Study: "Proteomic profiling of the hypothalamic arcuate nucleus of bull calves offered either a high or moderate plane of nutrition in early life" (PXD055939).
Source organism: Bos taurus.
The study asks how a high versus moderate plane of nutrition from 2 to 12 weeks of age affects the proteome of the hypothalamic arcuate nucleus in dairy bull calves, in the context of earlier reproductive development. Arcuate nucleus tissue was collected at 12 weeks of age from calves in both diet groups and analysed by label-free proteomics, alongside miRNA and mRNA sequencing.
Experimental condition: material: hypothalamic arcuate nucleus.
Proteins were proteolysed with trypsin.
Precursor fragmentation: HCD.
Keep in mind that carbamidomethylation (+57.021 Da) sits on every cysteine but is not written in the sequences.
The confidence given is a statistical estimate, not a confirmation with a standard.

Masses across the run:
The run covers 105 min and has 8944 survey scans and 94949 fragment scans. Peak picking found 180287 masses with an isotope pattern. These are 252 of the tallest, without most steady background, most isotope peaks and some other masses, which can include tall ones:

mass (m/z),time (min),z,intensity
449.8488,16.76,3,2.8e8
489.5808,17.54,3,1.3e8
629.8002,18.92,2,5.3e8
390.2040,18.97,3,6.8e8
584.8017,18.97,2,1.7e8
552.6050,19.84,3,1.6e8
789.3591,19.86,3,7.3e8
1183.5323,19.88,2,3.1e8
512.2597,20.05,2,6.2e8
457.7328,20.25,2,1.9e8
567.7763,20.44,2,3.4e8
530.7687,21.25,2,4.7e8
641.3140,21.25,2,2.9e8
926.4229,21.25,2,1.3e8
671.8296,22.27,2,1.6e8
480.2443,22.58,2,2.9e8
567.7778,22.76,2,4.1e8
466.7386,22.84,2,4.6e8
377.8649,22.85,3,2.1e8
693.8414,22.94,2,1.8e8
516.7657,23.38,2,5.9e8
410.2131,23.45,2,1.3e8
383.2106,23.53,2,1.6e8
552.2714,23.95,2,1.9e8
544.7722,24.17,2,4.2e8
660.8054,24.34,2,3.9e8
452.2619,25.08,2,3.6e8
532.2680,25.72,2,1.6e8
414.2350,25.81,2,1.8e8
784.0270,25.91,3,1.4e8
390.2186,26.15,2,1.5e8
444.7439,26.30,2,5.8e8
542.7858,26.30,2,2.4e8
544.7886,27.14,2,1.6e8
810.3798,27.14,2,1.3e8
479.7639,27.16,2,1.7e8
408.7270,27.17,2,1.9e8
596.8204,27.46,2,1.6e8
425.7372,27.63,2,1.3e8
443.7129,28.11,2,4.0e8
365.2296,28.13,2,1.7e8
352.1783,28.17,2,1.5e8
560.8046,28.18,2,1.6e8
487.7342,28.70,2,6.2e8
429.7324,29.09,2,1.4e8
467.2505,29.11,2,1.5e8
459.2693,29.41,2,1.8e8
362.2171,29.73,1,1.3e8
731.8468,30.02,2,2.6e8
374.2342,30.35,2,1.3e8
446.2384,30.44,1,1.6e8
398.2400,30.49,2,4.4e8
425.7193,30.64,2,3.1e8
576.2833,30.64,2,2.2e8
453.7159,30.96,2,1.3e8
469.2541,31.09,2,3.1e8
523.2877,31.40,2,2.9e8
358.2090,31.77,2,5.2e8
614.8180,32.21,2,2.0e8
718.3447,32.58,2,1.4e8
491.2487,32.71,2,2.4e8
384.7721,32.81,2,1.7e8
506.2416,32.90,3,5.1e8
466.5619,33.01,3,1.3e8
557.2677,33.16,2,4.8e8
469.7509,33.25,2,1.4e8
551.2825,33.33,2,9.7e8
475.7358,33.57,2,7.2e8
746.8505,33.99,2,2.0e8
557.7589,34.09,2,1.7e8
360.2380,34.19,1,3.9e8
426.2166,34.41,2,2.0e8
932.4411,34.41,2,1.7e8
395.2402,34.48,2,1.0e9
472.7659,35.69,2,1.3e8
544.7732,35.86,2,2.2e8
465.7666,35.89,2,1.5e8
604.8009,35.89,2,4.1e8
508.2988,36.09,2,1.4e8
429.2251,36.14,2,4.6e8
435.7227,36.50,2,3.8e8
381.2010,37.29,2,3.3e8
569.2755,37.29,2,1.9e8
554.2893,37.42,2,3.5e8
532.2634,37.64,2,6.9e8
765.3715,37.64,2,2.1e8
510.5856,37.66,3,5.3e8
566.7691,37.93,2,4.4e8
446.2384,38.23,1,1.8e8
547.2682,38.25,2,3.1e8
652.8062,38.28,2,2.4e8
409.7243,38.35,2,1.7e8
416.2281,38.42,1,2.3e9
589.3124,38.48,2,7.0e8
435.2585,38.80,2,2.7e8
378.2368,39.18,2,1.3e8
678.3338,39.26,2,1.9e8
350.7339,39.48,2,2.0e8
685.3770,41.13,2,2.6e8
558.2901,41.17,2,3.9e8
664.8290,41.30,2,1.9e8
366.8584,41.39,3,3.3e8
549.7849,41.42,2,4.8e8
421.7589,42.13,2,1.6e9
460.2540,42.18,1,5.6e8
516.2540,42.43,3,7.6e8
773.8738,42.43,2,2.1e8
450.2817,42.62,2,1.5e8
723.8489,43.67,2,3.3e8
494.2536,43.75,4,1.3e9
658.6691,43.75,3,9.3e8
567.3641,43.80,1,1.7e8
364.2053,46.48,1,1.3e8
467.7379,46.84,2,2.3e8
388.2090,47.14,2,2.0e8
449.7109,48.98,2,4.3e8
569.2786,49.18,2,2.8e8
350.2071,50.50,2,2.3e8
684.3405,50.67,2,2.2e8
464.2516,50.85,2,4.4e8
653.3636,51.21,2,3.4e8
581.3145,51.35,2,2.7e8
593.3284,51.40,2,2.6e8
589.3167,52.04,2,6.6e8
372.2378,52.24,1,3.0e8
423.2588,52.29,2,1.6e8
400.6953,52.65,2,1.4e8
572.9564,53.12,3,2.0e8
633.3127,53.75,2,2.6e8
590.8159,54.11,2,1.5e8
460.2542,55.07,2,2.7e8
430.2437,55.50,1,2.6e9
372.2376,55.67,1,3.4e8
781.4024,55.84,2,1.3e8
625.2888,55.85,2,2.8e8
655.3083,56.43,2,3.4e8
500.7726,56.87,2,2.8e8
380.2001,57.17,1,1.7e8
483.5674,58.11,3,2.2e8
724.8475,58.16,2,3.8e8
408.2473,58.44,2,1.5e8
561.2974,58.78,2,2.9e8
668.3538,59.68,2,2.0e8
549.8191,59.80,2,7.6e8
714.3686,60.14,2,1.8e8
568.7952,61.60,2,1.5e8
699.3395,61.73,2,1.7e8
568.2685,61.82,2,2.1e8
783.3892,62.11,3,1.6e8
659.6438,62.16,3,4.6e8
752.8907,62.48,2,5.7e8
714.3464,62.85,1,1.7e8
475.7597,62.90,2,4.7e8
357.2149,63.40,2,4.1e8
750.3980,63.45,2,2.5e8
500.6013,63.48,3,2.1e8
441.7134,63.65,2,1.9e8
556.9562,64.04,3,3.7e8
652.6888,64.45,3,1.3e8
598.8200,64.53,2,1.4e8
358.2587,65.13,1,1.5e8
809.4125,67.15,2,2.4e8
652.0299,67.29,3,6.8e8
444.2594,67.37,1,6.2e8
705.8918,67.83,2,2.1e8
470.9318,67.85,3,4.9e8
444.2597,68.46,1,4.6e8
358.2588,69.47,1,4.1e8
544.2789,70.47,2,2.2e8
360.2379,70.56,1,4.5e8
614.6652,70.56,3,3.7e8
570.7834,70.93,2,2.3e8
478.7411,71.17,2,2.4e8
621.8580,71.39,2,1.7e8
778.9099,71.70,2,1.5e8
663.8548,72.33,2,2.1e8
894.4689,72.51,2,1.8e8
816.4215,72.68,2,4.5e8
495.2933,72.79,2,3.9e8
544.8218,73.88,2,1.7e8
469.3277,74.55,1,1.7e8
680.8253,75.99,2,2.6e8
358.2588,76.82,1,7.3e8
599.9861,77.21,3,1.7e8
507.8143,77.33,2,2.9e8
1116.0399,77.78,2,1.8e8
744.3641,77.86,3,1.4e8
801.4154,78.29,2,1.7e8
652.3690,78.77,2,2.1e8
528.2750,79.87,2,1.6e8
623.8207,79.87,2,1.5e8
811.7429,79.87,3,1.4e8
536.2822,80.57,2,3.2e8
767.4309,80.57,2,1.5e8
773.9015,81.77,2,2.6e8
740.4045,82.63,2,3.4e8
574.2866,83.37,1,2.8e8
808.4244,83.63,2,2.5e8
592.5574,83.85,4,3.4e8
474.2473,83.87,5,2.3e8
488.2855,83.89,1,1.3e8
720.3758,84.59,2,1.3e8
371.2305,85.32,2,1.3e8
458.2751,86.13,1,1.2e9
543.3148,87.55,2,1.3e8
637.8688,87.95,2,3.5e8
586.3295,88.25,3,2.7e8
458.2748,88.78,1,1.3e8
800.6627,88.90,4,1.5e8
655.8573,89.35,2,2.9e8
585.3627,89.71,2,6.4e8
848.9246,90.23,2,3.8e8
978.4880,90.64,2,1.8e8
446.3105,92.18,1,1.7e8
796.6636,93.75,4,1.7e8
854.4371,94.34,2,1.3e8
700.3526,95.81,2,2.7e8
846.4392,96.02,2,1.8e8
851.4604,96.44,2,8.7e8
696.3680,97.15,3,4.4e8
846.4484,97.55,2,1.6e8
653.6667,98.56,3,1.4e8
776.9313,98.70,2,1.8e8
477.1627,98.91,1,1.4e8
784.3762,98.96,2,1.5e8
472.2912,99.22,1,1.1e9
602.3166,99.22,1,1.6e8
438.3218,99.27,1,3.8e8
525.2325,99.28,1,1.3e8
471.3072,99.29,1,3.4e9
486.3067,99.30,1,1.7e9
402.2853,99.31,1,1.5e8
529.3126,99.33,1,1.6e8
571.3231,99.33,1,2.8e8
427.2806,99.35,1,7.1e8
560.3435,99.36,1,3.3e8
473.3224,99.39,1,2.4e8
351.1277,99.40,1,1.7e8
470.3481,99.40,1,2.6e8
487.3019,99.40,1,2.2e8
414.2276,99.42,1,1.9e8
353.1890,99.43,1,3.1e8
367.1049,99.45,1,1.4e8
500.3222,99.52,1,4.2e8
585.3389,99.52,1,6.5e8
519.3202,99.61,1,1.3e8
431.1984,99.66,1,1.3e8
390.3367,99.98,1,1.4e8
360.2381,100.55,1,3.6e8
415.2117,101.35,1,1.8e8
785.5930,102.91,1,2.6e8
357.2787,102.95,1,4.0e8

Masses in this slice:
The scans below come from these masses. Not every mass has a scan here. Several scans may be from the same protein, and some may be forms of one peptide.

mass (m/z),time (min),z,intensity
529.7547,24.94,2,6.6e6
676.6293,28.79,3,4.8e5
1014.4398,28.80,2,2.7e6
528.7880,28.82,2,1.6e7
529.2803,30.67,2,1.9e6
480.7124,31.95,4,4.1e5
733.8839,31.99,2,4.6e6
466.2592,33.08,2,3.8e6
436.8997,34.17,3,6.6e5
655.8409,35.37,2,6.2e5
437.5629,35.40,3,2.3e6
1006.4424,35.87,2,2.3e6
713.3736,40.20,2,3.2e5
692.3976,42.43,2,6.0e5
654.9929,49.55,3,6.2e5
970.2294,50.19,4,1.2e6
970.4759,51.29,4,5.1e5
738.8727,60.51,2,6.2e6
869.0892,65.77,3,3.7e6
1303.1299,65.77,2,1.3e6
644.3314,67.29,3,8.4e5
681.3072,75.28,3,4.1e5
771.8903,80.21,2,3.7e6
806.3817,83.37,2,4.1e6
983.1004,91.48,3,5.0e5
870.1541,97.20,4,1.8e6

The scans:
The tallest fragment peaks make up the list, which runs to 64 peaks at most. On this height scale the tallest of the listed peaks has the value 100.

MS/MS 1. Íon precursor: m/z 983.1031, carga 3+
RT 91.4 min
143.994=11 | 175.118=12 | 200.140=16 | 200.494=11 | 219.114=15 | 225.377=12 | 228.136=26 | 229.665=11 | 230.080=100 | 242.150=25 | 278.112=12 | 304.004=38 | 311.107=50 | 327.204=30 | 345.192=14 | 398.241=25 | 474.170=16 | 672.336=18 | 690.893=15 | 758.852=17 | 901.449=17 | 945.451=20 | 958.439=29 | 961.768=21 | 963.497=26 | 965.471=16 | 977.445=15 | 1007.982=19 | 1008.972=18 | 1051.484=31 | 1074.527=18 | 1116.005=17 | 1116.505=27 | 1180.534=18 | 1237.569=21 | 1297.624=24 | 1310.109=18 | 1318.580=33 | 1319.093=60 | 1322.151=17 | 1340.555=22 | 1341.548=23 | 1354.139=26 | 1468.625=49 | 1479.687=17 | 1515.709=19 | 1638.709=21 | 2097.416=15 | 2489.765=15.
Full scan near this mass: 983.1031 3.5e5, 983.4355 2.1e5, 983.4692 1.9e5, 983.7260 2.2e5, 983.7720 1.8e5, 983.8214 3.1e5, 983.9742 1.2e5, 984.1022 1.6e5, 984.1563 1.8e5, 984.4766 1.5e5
Fragment matches: y1 +R 175.118; y8 963.497; y11++ +HNE 672.336; y13 +GD 1515.709; y16++ +DWV 958.439; y17++ +V 1007.982; y18++ +S 1051.484; y19++ +E 1116.005; y22++ +YNQ 1318.580; b2 +YM(+15.99) 311.107; b3 +Y 474.170; y9-H2O 1074.527; y19++ M+1 1116.505
Sequence: YM(+15.99)YNQESVDWVGDHNEPLTGFSWR as its M+1 isotope
Confidence: medium
Competing matches: YM(+15.99)YNQ(+0.98)ESVDWVGDHNEPLTGFSWR (very low)
From: Atlastin-1 (ATL1, Q58D72)

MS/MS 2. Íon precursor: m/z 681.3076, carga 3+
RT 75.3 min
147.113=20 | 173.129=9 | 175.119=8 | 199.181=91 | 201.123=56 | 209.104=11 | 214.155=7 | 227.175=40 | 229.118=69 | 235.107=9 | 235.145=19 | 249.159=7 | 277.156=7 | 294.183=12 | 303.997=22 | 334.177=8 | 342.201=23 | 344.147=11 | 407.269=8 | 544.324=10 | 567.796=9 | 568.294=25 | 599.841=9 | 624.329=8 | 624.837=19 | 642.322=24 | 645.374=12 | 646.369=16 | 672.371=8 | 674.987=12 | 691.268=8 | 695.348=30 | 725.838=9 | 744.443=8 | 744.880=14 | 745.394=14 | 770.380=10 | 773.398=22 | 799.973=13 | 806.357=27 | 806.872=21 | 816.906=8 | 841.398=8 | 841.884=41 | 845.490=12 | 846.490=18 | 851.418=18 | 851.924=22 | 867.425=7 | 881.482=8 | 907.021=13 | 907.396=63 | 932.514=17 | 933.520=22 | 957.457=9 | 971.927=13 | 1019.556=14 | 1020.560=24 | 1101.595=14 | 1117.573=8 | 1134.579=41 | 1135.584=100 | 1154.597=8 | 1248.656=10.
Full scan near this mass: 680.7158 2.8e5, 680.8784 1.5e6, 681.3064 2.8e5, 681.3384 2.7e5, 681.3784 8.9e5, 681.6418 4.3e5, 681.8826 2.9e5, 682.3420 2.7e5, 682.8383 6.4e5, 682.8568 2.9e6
Fragment matches: y1 +K 147.113; y14++ 806.357; y15++ +A 841.884; y16++ +M 907.396; y17++ +E 971.927; b2 +VE 229.118; a2 201.123
Sequence: VEMASGEERAEALEMMMK
Confidence: fairly high
Competing matches: none
From: Microtubule-associated protein 4 (MAP4, P36225)

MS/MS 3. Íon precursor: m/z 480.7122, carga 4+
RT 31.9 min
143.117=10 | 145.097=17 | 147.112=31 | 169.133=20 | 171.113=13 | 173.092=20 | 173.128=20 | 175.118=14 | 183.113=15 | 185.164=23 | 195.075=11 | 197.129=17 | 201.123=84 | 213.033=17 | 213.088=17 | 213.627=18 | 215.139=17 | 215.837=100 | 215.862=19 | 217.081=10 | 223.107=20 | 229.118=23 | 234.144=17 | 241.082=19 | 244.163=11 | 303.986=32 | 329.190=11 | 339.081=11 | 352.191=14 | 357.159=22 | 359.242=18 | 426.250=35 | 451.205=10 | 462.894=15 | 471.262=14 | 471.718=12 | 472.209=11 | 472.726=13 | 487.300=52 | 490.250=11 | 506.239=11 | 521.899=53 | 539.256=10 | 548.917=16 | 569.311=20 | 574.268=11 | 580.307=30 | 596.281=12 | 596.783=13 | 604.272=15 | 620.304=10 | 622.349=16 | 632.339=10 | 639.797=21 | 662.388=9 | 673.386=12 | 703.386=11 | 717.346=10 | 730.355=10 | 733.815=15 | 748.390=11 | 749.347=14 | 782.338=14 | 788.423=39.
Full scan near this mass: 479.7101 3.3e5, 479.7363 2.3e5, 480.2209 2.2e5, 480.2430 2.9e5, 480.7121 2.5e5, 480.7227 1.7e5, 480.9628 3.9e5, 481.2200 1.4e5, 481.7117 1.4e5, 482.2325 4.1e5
Fragment matches: y1 +R 175.118; y3 +PG 329.190; y4 +P 426.250; y4++ 213.627; y11+++ 451.205; y12++ +D 733.815; y13++ +P 782.338; y13+++ 521.899; b3 +CPV 357.159
Sequence: CPVPDESFHCQHPPGR
Confidence: fairly high
Competing matches: none
From: Cysteine protease ATG4B (ATG4B, Q6PZ03)

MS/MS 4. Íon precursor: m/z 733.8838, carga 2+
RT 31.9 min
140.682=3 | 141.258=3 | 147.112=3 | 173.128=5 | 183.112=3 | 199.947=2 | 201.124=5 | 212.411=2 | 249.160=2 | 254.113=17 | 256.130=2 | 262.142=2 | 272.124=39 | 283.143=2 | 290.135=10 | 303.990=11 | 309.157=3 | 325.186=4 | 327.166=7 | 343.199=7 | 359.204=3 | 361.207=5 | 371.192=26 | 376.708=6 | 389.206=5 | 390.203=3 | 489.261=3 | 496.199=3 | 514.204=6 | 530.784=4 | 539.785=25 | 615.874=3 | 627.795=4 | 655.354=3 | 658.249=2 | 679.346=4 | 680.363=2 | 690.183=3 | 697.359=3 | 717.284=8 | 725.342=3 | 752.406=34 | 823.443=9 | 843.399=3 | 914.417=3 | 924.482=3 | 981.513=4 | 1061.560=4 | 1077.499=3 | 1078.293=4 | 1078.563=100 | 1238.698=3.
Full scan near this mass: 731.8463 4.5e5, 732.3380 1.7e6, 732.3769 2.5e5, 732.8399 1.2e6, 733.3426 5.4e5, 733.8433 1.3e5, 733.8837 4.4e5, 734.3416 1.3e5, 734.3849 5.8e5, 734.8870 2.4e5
Fragment matches: y3 +PSR 359.204; y7 655.354; y8 +P 752.406; y8++ 376.708; y9 +A 823.443; y10 +T 924.482; y11 +G 981.513; y12 +P 1078.563; y12++ 539.785; b3 +STT 290.135; b4 +V 389.206; y12-H2O++ 530.784; b3-H2O 272.124; b4-H2O 371.192; b8-H2O 697.359; a3 262.142; a4 361.207; TV-CO internal 173.128; TV-H2O internal 183.112; TV internal 201.124; PGT internal 256.130; PGTA internal 327.166
Sequence: STTVPGTAPPAGAPSR
Confidence: high
Competing matches: none
From: Microtubule-associated protein 4 (MAP4, P36225)

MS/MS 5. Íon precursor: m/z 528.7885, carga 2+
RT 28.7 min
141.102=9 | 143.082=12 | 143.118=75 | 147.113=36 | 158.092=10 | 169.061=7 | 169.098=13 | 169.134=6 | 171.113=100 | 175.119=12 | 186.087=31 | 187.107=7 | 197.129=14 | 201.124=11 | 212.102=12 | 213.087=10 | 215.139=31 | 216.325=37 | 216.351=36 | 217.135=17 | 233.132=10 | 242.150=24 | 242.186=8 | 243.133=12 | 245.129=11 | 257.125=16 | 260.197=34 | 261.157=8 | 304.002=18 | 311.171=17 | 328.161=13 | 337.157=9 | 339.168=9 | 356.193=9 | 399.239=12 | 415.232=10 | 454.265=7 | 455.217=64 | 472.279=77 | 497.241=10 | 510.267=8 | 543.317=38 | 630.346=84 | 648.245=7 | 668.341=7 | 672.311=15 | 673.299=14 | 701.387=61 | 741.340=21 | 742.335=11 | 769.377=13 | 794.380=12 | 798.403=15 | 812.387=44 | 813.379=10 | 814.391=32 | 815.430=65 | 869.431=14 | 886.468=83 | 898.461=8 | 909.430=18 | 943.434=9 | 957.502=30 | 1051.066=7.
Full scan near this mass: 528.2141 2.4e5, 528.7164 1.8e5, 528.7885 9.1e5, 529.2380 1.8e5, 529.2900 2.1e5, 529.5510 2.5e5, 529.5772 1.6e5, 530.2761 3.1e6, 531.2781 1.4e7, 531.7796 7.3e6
Fragment matches: y1 +K 147.113; y2 +L 260.197; y4 +PD 472.279; y5 +A 543.317; y6 +S 630.346; y7 +A 701.387; y8 +N 815.430; y9 +A 886.468; y10 +A 957.502; b2 +VA 171.113; b3 +A 242.150; b4 +N 356.193; y2-H2O 242.186; y4-H2O 454.265; y8-NH3 798.403; y9-NH3 869.431; b4-NH3 339.168; b6-NH3 497.241; a2 143.118; AP-CO internal 141.102; AA internal 143.082; AN-CO internal 158.092; AP internal 169.098; AN internal 186.087; PD internal 213.087; AAN internal 257.125; AANA internal 328.161
Sequence: VAANASAPDLK
Confidence: high
Competing matches: none
From: Microtubule-associated protein 4 (MAP4, P36225)

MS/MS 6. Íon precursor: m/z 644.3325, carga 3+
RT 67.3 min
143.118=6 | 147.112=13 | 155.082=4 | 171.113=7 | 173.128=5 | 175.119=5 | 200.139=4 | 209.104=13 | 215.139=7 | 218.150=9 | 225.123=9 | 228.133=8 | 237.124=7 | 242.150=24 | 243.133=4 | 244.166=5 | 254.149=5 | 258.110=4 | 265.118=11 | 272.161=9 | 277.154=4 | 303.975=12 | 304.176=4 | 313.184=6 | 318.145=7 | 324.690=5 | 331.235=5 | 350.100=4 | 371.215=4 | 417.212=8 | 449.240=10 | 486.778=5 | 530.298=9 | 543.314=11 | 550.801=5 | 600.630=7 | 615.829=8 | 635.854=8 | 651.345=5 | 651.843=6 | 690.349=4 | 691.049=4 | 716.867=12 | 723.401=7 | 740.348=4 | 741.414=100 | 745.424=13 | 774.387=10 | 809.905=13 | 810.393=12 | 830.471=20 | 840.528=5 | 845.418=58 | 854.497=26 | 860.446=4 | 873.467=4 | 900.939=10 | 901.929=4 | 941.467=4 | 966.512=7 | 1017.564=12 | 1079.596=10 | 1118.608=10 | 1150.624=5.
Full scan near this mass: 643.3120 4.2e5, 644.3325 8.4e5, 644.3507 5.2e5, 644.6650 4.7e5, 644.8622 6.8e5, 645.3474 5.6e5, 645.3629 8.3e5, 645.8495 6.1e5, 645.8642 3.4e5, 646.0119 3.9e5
Fragment matches: y1 +K 147.112; y2 +A 218.150; y3 +L 331.235; y11++ 615.829; y12++ +A 651.345; y13++ +M 716.867; y14++ +D 774.387; y15++ +A 809.905; y16++ +A 845.418; b2 +LQ 242.150; b3 +A 313.184; y2-H2O 200.139; y17-NH3++ 900.939; b2-NH3 225.123; AAD internal 258.110; y12++ M+1 651.843
Sequence: LQAADMAPSREAEMVLAK
Confidence: high
Competing matches: none
From: Microtubule-associated protein 4 (MAP4, P36225)
Probably co-isolated: HALIIYDDLSK [z=2] - b2 209.104; y6 740.348; b8 941.467; y8 966.512; y9 1079.596

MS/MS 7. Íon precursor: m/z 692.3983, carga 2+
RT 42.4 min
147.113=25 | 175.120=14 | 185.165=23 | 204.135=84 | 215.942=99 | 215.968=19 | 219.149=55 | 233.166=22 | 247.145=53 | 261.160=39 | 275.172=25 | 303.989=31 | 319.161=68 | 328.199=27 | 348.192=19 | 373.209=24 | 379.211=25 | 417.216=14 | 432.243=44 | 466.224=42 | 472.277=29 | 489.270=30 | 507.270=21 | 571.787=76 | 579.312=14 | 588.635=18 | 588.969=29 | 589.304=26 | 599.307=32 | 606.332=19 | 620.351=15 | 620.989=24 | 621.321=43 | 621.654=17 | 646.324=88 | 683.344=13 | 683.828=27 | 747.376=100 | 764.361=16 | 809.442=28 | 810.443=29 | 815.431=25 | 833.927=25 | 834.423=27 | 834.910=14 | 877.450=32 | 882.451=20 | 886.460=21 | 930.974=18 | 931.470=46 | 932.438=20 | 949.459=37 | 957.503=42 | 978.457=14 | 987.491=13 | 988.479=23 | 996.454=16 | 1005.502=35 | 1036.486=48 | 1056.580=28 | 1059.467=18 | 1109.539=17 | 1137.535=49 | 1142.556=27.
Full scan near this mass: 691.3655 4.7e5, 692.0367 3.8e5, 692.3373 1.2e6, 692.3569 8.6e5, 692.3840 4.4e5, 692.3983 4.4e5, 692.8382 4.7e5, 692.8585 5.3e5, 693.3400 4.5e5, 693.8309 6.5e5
Fragment matches: y1 +K 147.113; y4 +PDL 472.277; y8 815.431; y9 +A 886.460; y10 +A 957.503; y11 +V 1056.580
Sequence: LGRVAANASAPDLK as its M+1 isotope
Confidence: low
Competing matches: none
From: Microtubule-associated protein 4 (MAP4, P36225), if the peptide is right

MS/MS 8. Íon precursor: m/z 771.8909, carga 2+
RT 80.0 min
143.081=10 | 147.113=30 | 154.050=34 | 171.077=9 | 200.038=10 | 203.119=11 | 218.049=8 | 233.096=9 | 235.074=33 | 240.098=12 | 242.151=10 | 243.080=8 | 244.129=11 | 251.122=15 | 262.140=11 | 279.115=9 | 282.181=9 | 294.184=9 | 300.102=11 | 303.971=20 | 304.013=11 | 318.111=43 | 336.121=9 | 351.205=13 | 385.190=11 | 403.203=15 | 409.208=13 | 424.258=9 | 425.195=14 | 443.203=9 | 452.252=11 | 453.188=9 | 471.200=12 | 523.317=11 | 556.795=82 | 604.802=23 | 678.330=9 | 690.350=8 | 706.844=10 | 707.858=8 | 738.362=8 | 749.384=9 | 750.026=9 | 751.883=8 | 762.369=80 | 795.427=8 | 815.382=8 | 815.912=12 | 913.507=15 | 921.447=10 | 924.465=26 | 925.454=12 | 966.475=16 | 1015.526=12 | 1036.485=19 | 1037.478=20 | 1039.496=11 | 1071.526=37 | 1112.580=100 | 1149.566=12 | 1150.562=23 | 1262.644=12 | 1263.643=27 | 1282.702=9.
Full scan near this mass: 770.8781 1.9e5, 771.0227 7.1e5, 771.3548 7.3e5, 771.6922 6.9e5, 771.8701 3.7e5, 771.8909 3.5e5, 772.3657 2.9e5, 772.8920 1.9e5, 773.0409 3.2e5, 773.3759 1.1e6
Fragment matches: y1 +K 147.113; y2 +D 262.140; y9 1015.526; y10 +P 1112.580; y10++ 556.795; y12 +GL 1282.702; b3 +EMG 318.111; y2-H2O 244.129; b2-H2O 243.080; b3-H2O 300.102; b10-H2O 1037.478; b11-H2O 1150.562; b12-H2O 1263.643; a2 233.096
Sequence: EMGLPPETEAILDK
Confidence: fairly high
Competing matches: none
From: Microtubule-associated protein 4 (MAP4, P36225)

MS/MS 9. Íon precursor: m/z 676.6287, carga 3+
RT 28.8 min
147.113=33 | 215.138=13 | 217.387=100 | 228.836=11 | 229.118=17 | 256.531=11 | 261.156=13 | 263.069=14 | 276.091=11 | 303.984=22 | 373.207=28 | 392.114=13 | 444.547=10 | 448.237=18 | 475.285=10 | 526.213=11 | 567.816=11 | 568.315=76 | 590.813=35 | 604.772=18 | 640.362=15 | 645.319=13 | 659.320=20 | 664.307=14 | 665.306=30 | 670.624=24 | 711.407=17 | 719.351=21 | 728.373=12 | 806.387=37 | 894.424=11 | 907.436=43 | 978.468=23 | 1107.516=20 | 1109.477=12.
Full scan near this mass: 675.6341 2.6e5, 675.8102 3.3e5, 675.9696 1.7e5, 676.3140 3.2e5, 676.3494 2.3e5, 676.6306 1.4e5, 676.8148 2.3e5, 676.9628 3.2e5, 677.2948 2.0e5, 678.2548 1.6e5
Fragment matches: y1 +K 147.113; y4 +SQL 475.285; y6 +ED 719.351; y7 +S 806.387; y8 +T 907.436; y9 +A 978.468; y10 +E 1107.516; b2 +DM(+15.99) 263.069; b3 +E 392.114; precursor-H2O+++ 670.624
Sequence: DM(+15.99)ETAQTQEATSEDSQLK
Confidence: high
Competing matches: none
From: Microtubule-associated protein 4 (MAP4, P36225)

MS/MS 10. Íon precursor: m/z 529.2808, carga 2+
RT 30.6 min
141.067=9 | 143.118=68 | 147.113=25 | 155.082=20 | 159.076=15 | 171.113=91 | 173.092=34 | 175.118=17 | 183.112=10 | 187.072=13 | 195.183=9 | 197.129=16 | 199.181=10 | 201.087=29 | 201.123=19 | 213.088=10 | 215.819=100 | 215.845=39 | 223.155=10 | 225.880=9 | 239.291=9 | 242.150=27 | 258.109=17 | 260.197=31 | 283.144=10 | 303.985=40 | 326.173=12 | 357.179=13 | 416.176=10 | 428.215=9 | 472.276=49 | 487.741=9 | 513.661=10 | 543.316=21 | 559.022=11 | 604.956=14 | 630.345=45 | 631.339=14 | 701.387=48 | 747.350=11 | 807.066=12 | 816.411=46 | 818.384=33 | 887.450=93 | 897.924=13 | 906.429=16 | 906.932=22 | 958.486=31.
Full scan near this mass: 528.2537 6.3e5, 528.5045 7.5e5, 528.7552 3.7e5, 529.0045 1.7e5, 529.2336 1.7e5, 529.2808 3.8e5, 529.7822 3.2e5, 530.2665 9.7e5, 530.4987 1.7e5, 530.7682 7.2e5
Compared with scan 5, the neutral mass is about 0.98 Da heavier. Shared peaks include scan 5's b2, b3, y1, y2, y4, y5, y6 and y7. Moved by the same mass: scan 5's b4 to 357.179, y8 to 816.411, y9 to 887.450, y10 to 958.486.
Fragment matches: y1 +K 147.113; y2 +L 260.197; y4 +PD 472.276; y5 +A 543.316; y6 +S 630.345; y7 +A 701.387; y8 +N(+0.98) 816.411; y9 +A 887.450; y10 +A 958.486; b2 +VA 171.113; b3 +A 242.150; b4 +N(+0.98) 357.179; b5 +A 428.215; a2 143.118; AS-H2O internal 141.067; AS internal 159.076; AN(+0.98) internal 187.072; PD internal 213.088; AAN(+0.98) internal 258.109; PDL internal 326.173
Sequence: VAAN(+0.98)ASAPDLK
Confidence: high
Competing matches: none
From: Microtubule-associated protein 4 (MAP4, P36225)

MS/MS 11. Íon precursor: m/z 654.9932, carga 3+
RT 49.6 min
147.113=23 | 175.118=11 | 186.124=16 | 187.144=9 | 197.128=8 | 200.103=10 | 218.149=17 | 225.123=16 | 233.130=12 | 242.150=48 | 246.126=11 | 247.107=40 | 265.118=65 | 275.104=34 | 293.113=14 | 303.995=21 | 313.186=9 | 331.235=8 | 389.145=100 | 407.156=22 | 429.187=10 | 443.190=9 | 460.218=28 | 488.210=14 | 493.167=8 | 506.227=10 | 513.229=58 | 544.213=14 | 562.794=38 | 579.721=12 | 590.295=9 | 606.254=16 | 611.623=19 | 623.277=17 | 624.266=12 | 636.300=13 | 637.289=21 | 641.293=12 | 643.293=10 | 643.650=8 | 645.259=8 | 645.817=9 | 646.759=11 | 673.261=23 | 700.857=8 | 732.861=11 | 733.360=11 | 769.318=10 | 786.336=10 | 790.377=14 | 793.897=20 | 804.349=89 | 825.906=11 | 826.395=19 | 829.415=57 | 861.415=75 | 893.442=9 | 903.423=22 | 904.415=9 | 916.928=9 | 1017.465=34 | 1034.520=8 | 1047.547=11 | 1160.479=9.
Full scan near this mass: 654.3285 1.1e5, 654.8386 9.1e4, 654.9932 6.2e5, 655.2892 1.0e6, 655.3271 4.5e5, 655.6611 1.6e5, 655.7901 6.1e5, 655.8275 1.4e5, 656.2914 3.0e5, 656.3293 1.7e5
Compared with scan 6, the neutral mass is about 31.98 Da heavier. Recurring here: scan 6's b2, b3, y1, y2 and y3. Moved by the same mass, divided by the ion's charge: that scan's y13++ to 732.861, y14++ to 790.377, y15++ to 825.906, y16++ to 861.415.
Fragment matches: y1 +K 147.113; y2 +A 218.149; y3 +L 331.235; y13++ 732.861; y14++ +D 790.377; y15++ +A 825.906; y16++ +A 861.415; b2 +LQ 242.150; b3 +A 313.186; y15-CH4SO++ 793.897; y16-CH4SO++ 829.415; y17-NH3++ 916.928; b2-NH3 225.123; y13++ M+1 733.360
Sequence: LQAADM(+15.99)APSREAEM(+15.99)VLAK
Confidence: fairly high
Competing matches: none
From: Microtubule-associated protein 4 (MAP4, P36225)

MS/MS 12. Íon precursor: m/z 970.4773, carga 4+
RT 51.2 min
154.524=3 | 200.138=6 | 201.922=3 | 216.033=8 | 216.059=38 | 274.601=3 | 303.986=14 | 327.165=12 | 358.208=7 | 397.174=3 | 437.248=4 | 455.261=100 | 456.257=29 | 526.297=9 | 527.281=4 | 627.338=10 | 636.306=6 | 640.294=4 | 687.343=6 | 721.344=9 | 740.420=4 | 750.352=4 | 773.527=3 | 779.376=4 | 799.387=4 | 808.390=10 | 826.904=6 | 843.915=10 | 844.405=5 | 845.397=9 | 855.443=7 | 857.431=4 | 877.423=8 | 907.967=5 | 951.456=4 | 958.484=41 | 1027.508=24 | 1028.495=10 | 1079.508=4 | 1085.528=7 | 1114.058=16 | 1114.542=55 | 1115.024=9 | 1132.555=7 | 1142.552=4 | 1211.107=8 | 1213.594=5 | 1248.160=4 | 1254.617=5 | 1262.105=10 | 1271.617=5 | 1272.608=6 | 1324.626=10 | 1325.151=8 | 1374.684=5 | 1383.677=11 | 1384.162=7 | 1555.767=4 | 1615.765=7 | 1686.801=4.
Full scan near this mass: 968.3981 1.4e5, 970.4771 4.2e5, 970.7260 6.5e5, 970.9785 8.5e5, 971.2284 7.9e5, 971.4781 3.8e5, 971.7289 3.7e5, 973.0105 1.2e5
Fragment matches: y3 +PNK 358.208; y4 +P 455.261; y5 +A 526.297; y6 +T 627.338; y7 +I 740.420; y8 +D 855.443; y10 +GN(+0.98) 1027.508; y11 +S 1114.542; y12 +V 1213.594; y16 1555.767; y17++ +P 826.904; y23++ 1132.555; b8 845.397; b9 +L 958.484; b11 +PS 1142.552; b12 +E 1271.617; b12++ 636.306; b16 1615.765; b16++ 808.390; b17 +A 1686.801; b17++ 843.915; b18++ +K 907.967; b21++ +PEE 1085.528; b22++ +G 1114.058; b24++ +PP 1211.107; b29+++ 951.456; y4-H2O 437.248; b14-H2O++ 721.344; b15-NH3++ 750.352; b16-H2O++ 799.387; b27-H2O++ 1324.626; b27-NH3++ 1325.151; b28-NH3++ 1374.684; AK internal 200.138
Sequence: KPSSQTSELPSETSGVAKPEEGPPTGSVSGN(+0.98)DITAPPNK
Confidence: fairly high
Competing matches: none
From: Microtubule-associated protein 4 (MAP4, P36225)

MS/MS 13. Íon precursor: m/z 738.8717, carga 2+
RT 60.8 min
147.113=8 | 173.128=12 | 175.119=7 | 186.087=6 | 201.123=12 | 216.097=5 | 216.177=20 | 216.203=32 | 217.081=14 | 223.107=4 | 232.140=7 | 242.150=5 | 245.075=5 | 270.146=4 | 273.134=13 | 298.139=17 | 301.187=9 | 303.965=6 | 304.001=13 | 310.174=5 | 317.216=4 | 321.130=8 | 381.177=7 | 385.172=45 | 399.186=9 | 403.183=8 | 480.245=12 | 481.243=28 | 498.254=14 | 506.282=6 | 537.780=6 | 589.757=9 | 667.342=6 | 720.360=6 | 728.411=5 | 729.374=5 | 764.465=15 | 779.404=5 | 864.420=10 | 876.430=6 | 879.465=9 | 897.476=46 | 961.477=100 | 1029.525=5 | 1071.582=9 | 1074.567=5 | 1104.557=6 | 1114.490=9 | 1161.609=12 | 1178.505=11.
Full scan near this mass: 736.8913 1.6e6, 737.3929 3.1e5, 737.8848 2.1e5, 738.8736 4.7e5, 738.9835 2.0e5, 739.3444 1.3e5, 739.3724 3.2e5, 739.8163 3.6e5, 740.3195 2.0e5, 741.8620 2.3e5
Fragment matches: y1 +R 175.119; y2 +G 232.140; y8 864.420; y9 +P 961.477; y9++ 481.243; y10 +L 1074.567; y10++ 537.780; b2 +DT 217.081; b4 +VS 403.183; y9-CH4SO 897.476; b3-H2O 298.139; b4-H2O 385.172; b5-H2O 498.254; TV-CO internal 173.128; TV internal 201.123; ALG internal 242.150; PAT internal 270.146; PATE internal 399.186
Sequence: DTVSLPATEM(+15.99)ALGR
Confidence: high
Competing matches: none
From: Microtubule-associated protein 4 (MAP4, P36225)

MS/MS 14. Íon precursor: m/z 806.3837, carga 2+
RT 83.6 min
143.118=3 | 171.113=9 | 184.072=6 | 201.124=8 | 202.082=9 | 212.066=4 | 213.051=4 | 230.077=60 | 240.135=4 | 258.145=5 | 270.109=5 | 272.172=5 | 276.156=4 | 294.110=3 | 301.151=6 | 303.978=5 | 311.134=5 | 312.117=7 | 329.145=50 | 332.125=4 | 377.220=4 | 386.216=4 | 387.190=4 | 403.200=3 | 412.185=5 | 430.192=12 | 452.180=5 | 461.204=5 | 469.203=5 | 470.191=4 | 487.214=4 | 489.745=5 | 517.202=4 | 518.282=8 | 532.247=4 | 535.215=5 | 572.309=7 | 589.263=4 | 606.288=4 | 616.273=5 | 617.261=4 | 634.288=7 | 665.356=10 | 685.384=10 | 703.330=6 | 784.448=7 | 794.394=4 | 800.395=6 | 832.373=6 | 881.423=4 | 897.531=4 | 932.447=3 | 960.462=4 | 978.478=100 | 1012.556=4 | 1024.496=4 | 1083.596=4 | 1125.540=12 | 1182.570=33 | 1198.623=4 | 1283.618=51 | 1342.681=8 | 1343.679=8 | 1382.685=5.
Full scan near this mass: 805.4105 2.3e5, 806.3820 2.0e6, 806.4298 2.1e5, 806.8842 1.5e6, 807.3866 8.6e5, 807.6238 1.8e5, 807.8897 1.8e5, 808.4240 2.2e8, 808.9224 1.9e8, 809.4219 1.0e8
Fragment matches: y2 +EK 276.156; y4 +LE 518.282; y5 +F 665.356; y6 +E 794.394; y7 +S 881.423; y8 +P 978.478; y8++ 489.745; y9 +F 1125.540; y10 +G 1182.570; y11 +T 1283.618; y12 +V 1382.685; b2 +ND 230.077; b3 +V 329.145; b4 +T 430.192; b5 +G 487.214; b6 +F 634.288; y2-H2O 258.145; y3-H2O 387.190; y8-H2O 960.462; b2-H2O 212.066; b2-NH3 213.051; b3-H2O 311.134; b3-NH3 312.117; b4-H2O 412.185; b5-H2O 469.203; b5-NH3 470.191; b6-H2O 616.273; b6-NH3 617.261; a2 202.082; a3 301.151; a6 606.288; VT internal 201.124; TGFP internal 403.200; FPSE internal 461.204; PSEFLE internal 703.330
Sequence: NDVTGFPSEFLEEK
Confidence: high
Competing matches: none
From: Microtubule-associated protein 4 (MAP4, P36225)
Probably co-isolated: VAVGSDADLVIWNPR [z=2] - b2 171.113; y2 272.172; y3 386.216; y6 784.448; y7 897.531; y8 1012.556; y9 1083.596; y10 1198.623; y12 1342.681

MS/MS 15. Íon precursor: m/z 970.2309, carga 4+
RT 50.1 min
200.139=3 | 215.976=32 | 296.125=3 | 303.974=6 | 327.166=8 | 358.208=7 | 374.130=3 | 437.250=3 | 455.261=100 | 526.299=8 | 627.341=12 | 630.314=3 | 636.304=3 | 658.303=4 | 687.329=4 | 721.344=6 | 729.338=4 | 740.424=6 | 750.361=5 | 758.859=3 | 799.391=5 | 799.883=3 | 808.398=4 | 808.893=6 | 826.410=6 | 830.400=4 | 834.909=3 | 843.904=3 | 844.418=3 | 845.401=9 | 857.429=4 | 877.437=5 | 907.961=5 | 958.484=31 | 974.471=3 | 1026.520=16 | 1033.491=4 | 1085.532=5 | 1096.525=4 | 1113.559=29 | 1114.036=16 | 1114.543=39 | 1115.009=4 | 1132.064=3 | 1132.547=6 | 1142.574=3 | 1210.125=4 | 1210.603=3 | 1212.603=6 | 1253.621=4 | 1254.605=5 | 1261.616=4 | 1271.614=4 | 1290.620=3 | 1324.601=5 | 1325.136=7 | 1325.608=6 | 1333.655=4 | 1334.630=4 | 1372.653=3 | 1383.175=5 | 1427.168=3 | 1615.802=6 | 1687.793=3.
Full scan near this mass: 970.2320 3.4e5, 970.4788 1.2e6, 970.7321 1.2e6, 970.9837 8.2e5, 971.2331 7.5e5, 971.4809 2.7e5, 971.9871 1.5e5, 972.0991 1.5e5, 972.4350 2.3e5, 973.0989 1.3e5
Against scan 12, this peptide measures about 0.99 Da lighter. Recurring here: scan 12's b18++, b21++, b22++, y3, y4, y5, y6 and y7. Shifted by that mass, divided by the ion's charge: scan 12's y10 to 1026.520, y11 to 1113.559, y12 to 1212.603, y17++ to 826.410, y23++ to 1132.064.
Fragment matches: y3 +PNK 358.208; y4 +P 455.261; y5 +A 526.299; y6 +T 627.341; y7 +I 740.424; y10 +GND 1026.520; y11 +S 1113.559; y12 +V 1212.603; y17++ 826.410; y22++ 1096.525; y23++ +A 1132.064; y25++ +GV 1210.125; y26++ +S 1253.621; b8 845.401; b9 +L 958.484; b11 +PS 1142.574; b12 +E 1271.614; b12++ 636.304; b13 +T 1372.653; b15++ +SG 758.859; b16 +V 1615.802; b16++ 808.398; b17++ +A 843.904; b18++ +K 907.961; b21++ +PEE 1085.532; b22++ +G 1114.036; b25++ +PPT 1261.616; b27++ +GS 1333.655; b28++ +V 1383.175; y4-H2O 437.250; b12-NH3 1254.605; b14-H2O++ 721.344; b15-NH3++ 750.361; b16-H2O++ 799.391; b16-NH3++ 799.883; b17-H2O++ 834.909; b27-NH3++ 1325.136; AK internal 200.139; SGND internal 374.130; b16++ M+1 808.893; b22++ M+1 1114.543
Sequence: KPSSQTSELPSETSGVAKPEEGPPTGSVSGNDITAPPNK
Confidence: high
Competing matches: none
From: Microtubule-associated protein 4 (MAP4, P36225)

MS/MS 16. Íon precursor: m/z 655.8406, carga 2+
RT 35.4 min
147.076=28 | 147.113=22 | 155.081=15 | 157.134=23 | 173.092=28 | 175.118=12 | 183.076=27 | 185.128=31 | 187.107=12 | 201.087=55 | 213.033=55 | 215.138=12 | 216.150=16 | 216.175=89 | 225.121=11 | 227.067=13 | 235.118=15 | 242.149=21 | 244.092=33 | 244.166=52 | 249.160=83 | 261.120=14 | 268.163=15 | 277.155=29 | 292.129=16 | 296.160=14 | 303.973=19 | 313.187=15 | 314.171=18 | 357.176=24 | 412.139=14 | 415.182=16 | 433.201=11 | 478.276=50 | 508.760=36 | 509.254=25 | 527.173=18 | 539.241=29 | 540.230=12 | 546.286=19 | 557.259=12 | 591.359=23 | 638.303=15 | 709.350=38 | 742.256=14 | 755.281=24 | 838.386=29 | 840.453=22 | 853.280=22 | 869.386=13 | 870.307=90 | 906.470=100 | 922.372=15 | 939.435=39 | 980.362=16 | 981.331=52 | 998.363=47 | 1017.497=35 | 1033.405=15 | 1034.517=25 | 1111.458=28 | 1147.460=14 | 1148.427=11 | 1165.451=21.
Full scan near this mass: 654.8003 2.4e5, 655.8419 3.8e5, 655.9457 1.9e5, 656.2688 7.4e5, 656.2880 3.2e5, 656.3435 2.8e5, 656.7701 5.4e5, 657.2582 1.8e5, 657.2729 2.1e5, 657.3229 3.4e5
Fragment matches: y1 +K 147.113; y2 +P 244.166; y4 +PH 478.276; y5 +L 591.359; y8 +GEE 906.470; y9 +Q 1034.517; b2 +IY 277.155; y9-NH3 1017.497; y9-H2O++ 508.760; y9-NH3++ 509.254; a2 249.160
Sequence: IYQGEELPHPK
Confidence: high
Competing matches: none
From: Atlastin-1 (ATL1, Q58D72)

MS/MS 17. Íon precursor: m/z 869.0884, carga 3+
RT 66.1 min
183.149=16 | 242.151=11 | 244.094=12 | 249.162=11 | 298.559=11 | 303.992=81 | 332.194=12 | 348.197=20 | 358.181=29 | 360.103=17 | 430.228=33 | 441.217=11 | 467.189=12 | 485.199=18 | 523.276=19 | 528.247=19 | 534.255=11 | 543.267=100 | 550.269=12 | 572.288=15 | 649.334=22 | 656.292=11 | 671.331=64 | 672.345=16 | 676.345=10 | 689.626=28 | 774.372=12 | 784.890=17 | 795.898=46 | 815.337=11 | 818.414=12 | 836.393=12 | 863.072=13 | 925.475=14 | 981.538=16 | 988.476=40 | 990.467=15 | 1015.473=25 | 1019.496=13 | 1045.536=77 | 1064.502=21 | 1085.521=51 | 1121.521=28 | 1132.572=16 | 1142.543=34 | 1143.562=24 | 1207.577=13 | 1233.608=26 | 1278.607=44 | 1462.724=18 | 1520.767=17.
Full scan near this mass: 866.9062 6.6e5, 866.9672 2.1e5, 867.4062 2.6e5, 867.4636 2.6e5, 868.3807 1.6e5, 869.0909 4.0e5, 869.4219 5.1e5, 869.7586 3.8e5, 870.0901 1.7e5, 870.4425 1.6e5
Fragment matches: y3 +GQK 332.194; y5 +AM(+15.99) 550.269; y6 +V 649.334; y10 1045.536; y10++ 523.276; y11 +S 1132.572; y12 +T 1233.608; y15++ +PLM(+15.99) 795.898; b10 1015.473; y10-CH4SO 981.538; PLM(+15.99) internal 358.181
Sequence: SLQDEGQSAVPLM(+15.99)TSPEAVVAM(+15.99)GQK
Confidence: fairly high
Competing matches: none
From: Microtubule-associated protein 4 (MAP4, P36225)

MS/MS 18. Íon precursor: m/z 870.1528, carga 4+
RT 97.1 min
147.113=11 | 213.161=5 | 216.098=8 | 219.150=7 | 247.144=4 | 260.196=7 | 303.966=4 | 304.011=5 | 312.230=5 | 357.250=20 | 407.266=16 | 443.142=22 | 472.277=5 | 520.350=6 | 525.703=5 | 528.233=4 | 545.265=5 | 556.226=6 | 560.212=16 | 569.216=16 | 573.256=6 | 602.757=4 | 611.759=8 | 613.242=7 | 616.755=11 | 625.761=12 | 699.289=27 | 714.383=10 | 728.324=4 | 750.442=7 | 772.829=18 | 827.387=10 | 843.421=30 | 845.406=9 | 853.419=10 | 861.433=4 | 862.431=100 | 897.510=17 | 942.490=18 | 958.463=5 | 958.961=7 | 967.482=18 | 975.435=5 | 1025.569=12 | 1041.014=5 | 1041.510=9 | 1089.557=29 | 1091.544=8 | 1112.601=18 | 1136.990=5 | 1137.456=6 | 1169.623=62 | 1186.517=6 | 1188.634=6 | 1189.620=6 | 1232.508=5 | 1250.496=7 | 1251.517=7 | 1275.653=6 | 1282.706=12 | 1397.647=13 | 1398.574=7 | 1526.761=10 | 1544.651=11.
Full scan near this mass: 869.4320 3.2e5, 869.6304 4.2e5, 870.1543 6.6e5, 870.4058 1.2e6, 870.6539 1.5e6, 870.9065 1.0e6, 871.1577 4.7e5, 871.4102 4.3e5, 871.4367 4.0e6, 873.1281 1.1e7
Fragment matches: y1 +K 147.113; y2 +L 260.196; y3 +P 357.250; y4 +D 472.277; y6 +QN 714.383; y7 +E 843.421; y8 +V 942.490; y9 +F 1089.557; y10 +V 1188.634; y11 +S 1275.653; y18++ 967.482; y19++ +F 1041.014; b9++ 525.703; b10++ +S 569.216; b11++ +L 625.761; b12++ +F 699.289; b13 +F 1544.651; b13++ 772.829; y18-NH3++ 958.961; b10-H2O++ 560.212; b11-H2O 1232.508; b11-H2O++ 616.755; b21-NH3++ 1136.990; b22-NH3++ 1186.517; TN internal 216.098; VF-CO internal 219.150; VF internal 247.144; y19++ M+1 1041.510
Sequence: MHHDDGLEDSLFFPSGTTNTSVFVEQNDPLK
Confidence: high
Competing matches: none
From: Microtubule-associated protein 4 (MAP4, P36225)

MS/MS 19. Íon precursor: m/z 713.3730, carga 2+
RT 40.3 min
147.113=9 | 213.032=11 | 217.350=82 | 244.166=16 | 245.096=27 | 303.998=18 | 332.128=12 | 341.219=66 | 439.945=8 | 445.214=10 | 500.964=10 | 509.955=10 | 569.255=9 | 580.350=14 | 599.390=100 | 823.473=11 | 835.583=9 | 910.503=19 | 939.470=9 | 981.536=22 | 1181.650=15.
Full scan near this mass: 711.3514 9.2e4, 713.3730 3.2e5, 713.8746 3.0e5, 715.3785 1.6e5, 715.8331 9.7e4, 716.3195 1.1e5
Fragment matches: y1 +K 147.113; y2 +P 244.166; y3 +P 341.219; y6 +PAA 580.350; y9 +GSV 823.473; y10 +S 910.503; y11 +A 981.536; y13 +SL 1181.650; b2 +PM(+15.99) 245.096; b3 +S 332.128; b4 +L 445.214
Sequence: PM(+15.99)SLASGSVPAAPPK
Confidence: medium
Competing matches: P(+15.99)MSLASGSVPAAPPK (very low)
From: Microtubule-associated protein 4 (MAP4, P36225)

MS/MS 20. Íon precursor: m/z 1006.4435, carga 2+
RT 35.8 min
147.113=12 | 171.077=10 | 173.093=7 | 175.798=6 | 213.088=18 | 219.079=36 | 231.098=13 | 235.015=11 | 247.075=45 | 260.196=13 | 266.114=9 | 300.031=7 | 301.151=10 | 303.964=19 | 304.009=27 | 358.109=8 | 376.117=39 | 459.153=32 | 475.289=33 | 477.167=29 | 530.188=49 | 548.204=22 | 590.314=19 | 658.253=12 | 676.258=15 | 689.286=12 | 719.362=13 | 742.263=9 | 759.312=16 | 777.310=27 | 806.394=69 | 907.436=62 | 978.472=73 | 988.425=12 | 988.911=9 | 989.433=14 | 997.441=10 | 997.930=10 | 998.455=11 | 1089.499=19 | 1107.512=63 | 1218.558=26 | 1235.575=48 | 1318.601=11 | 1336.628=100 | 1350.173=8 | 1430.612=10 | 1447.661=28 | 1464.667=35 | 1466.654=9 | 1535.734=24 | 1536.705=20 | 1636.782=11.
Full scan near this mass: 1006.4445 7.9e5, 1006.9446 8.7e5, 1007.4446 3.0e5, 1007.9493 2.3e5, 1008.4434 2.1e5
Compared with scan 9, this peptide measures about 15.99 Da lighter. Recurring here: that scan's y1, y4, y6, y7, y8, y9 and y10. Moved by the same mass: that scan's b2 to 247.075, b3 to 376.117.
Fragment matches: y1 +K 147.113; y2 +L 260.196; y4 +SQ 475.289; y5 +D 590.314; y6 +E 719.362; y7 +S 806.394; y8 +T 907.436; y9 +A 978.472; y10 +E 1107.512; y11 +Q 1235.575; y12 +T 1336.628; y13 +Q 1464.667; y14 +A 1535.734; y15 +T 1636.782; b2 +DM 247.075; b3 +E 376.117; b4 +T 477.167; b5 +A 548.204; b6 +Q 676.258; b7 +T 777.310; y10-H2O 1089.499; y11-NH3 1218.558; y12-H2O 1318.601; y13-NH3 1447.661; b3-H2O 358.109; b4-H2O 459.153; b5-H2O 530.188; b6-H2O 658.253; b7-H2O 759.312; a2 219.079; precursor-H2O++ 997.441; precursor-NH3++ 997.930; TA internal 173.093; ET-H2O internal 213.088; ET internal 231.098; TAQ internal 301.151
Sequence: DMETAQTQEATSEDSQLK
Confidence: high
Competing matches: none
From: Microtubule-associated protein 4 (MAP4, P36225)

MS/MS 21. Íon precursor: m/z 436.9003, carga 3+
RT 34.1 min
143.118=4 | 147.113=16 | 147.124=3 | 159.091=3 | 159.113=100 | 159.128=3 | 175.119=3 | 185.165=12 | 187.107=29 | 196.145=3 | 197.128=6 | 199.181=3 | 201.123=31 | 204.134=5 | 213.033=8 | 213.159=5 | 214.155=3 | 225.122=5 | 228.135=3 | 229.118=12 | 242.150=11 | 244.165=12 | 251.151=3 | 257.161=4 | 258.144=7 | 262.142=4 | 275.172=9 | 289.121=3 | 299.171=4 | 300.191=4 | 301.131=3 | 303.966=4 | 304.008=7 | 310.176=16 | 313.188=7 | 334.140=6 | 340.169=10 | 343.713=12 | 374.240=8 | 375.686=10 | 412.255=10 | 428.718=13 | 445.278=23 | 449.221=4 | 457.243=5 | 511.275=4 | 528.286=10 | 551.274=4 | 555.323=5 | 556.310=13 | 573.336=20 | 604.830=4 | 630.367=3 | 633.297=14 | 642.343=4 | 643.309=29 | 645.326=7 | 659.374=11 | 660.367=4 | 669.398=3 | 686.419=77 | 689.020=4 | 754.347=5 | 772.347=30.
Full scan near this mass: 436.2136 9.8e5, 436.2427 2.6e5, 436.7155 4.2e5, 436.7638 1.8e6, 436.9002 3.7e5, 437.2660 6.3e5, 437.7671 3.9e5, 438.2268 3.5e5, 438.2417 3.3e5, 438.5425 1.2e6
Fragment matches: y1 +K 147.113; y2 +P 244.165; y4 +PA 412.255; y6 +AF 630.367; b2 +HL 251.151; b4 +YH 551.274; b5++ +Q 340.169; b6++ +A 375.686; b7++ +F 449.221
Sequence: HLYHQAFPAPK
Confidence: fairly high
Competing matches: none
From: Atlastin-1 (ATL1, Q58D72)
Probably co-isolated: SVIQAVQK [z=2] - b2 187.107; y2 275.172; b3 300.191; y3 374.240; y4 445.278; y5 573.336; y6 686.419

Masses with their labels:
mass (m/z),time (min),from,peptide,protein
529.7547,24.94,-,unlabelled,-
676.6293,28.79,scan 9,DM(+15.99)ETAQTQEATSEDSQLK,MAP4
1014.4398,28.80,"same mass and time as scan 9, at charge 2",DM(+15.99)ETAQTQEATSEDSQLK,MAP4
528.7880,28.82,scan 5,VAANASAPDLK,MAP4
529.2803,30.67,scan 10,VAAN(+0.98)ASAPDLK,MAP4
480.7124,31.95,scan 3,CPVPDESFHCQHPPGR,ATG4B
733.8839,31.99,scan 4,STTVPGTAPPAGAPSR,MAP4
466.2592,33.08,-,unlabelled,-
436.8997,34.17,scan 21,HLYHQAFPAPK,ATL1
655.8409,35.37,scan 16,IYQGEELPHPK,ATL1
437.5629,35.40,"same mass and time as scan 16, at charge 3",IYQGEELPHPK,ATL1
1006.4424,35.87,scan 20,DMETAQTQEATSEDSQLK,MAP4
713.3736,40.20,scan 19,PM(+15.99)SLASGSVPAAPPK (site uncertain),MAP4
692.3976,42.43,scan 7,LGRVAANASAPDLK as its M+1 isotope (only a guess),"MAP4, if the peptide is right"
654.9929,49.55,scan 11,LQAADM(+15.99)APSREAEM(+15.99)VLAK,MAP4
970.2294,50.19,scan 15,KPSSQTSELPSETSGVAKPEEGPPTGSVSGNDITAPPNK,MAP4
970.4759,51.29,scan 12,KPSSQTSELPSETSGVAKPEEGPPTGSVSGN(+0.98)DITAPPNK,MAP4
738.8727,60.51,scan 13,DTVSLPATEM(+15.99)ALGR,MAP4
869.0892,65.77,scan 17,SLQDEGQSAVPLM(+15.99)TSPEAVVAM(+15.99)GQK,MAP4
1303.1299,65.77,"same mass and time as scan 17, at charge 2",SLQDEGQSAVPLM(+15.99)TSPEAVVAM(+15.99)GQK,MAP4
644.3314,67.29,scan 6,LQAADMAPSREAEMVLAK,MAP4
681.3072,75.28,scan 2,VEMASGEERAEALEMMMK,MAP4
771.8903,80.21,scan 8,EMGLPPETEAILDK,MAP4
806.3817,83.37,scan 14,NDVTGFPSEFLEEK,MAP4
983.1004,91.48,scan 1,YM(+15.99)YNQESVDWVGDHNEPLTGFSWR as its M+1 isotope (uncertain),ATL1
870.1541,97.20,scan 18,MHHDDGLEDSLFFPSGTTNTSVFVEQNDPLK,MAP4

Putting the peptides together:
- Scans 1, 16 and 21: 3 peptides of Atlastin-1 (ATL1, Q58D72). These scans cover residues 90-113, 335-345 and 536-546 of its 558 residues.
- Scans 2, 4, 5, 6, 8, 9, 10, 11, 12, 13, 14, 15, 17, 18, 19 and 20: 12 peptides of Microtubule-associated protein 4 (MAP4, P36225). These scans cover residues 94-107, 143-173, 227-262, 423-436, 480-493, 540-582, 600-638, 687-701, 819-834 and 869-879 of its 1072 residues. Scan 7 may belong here too.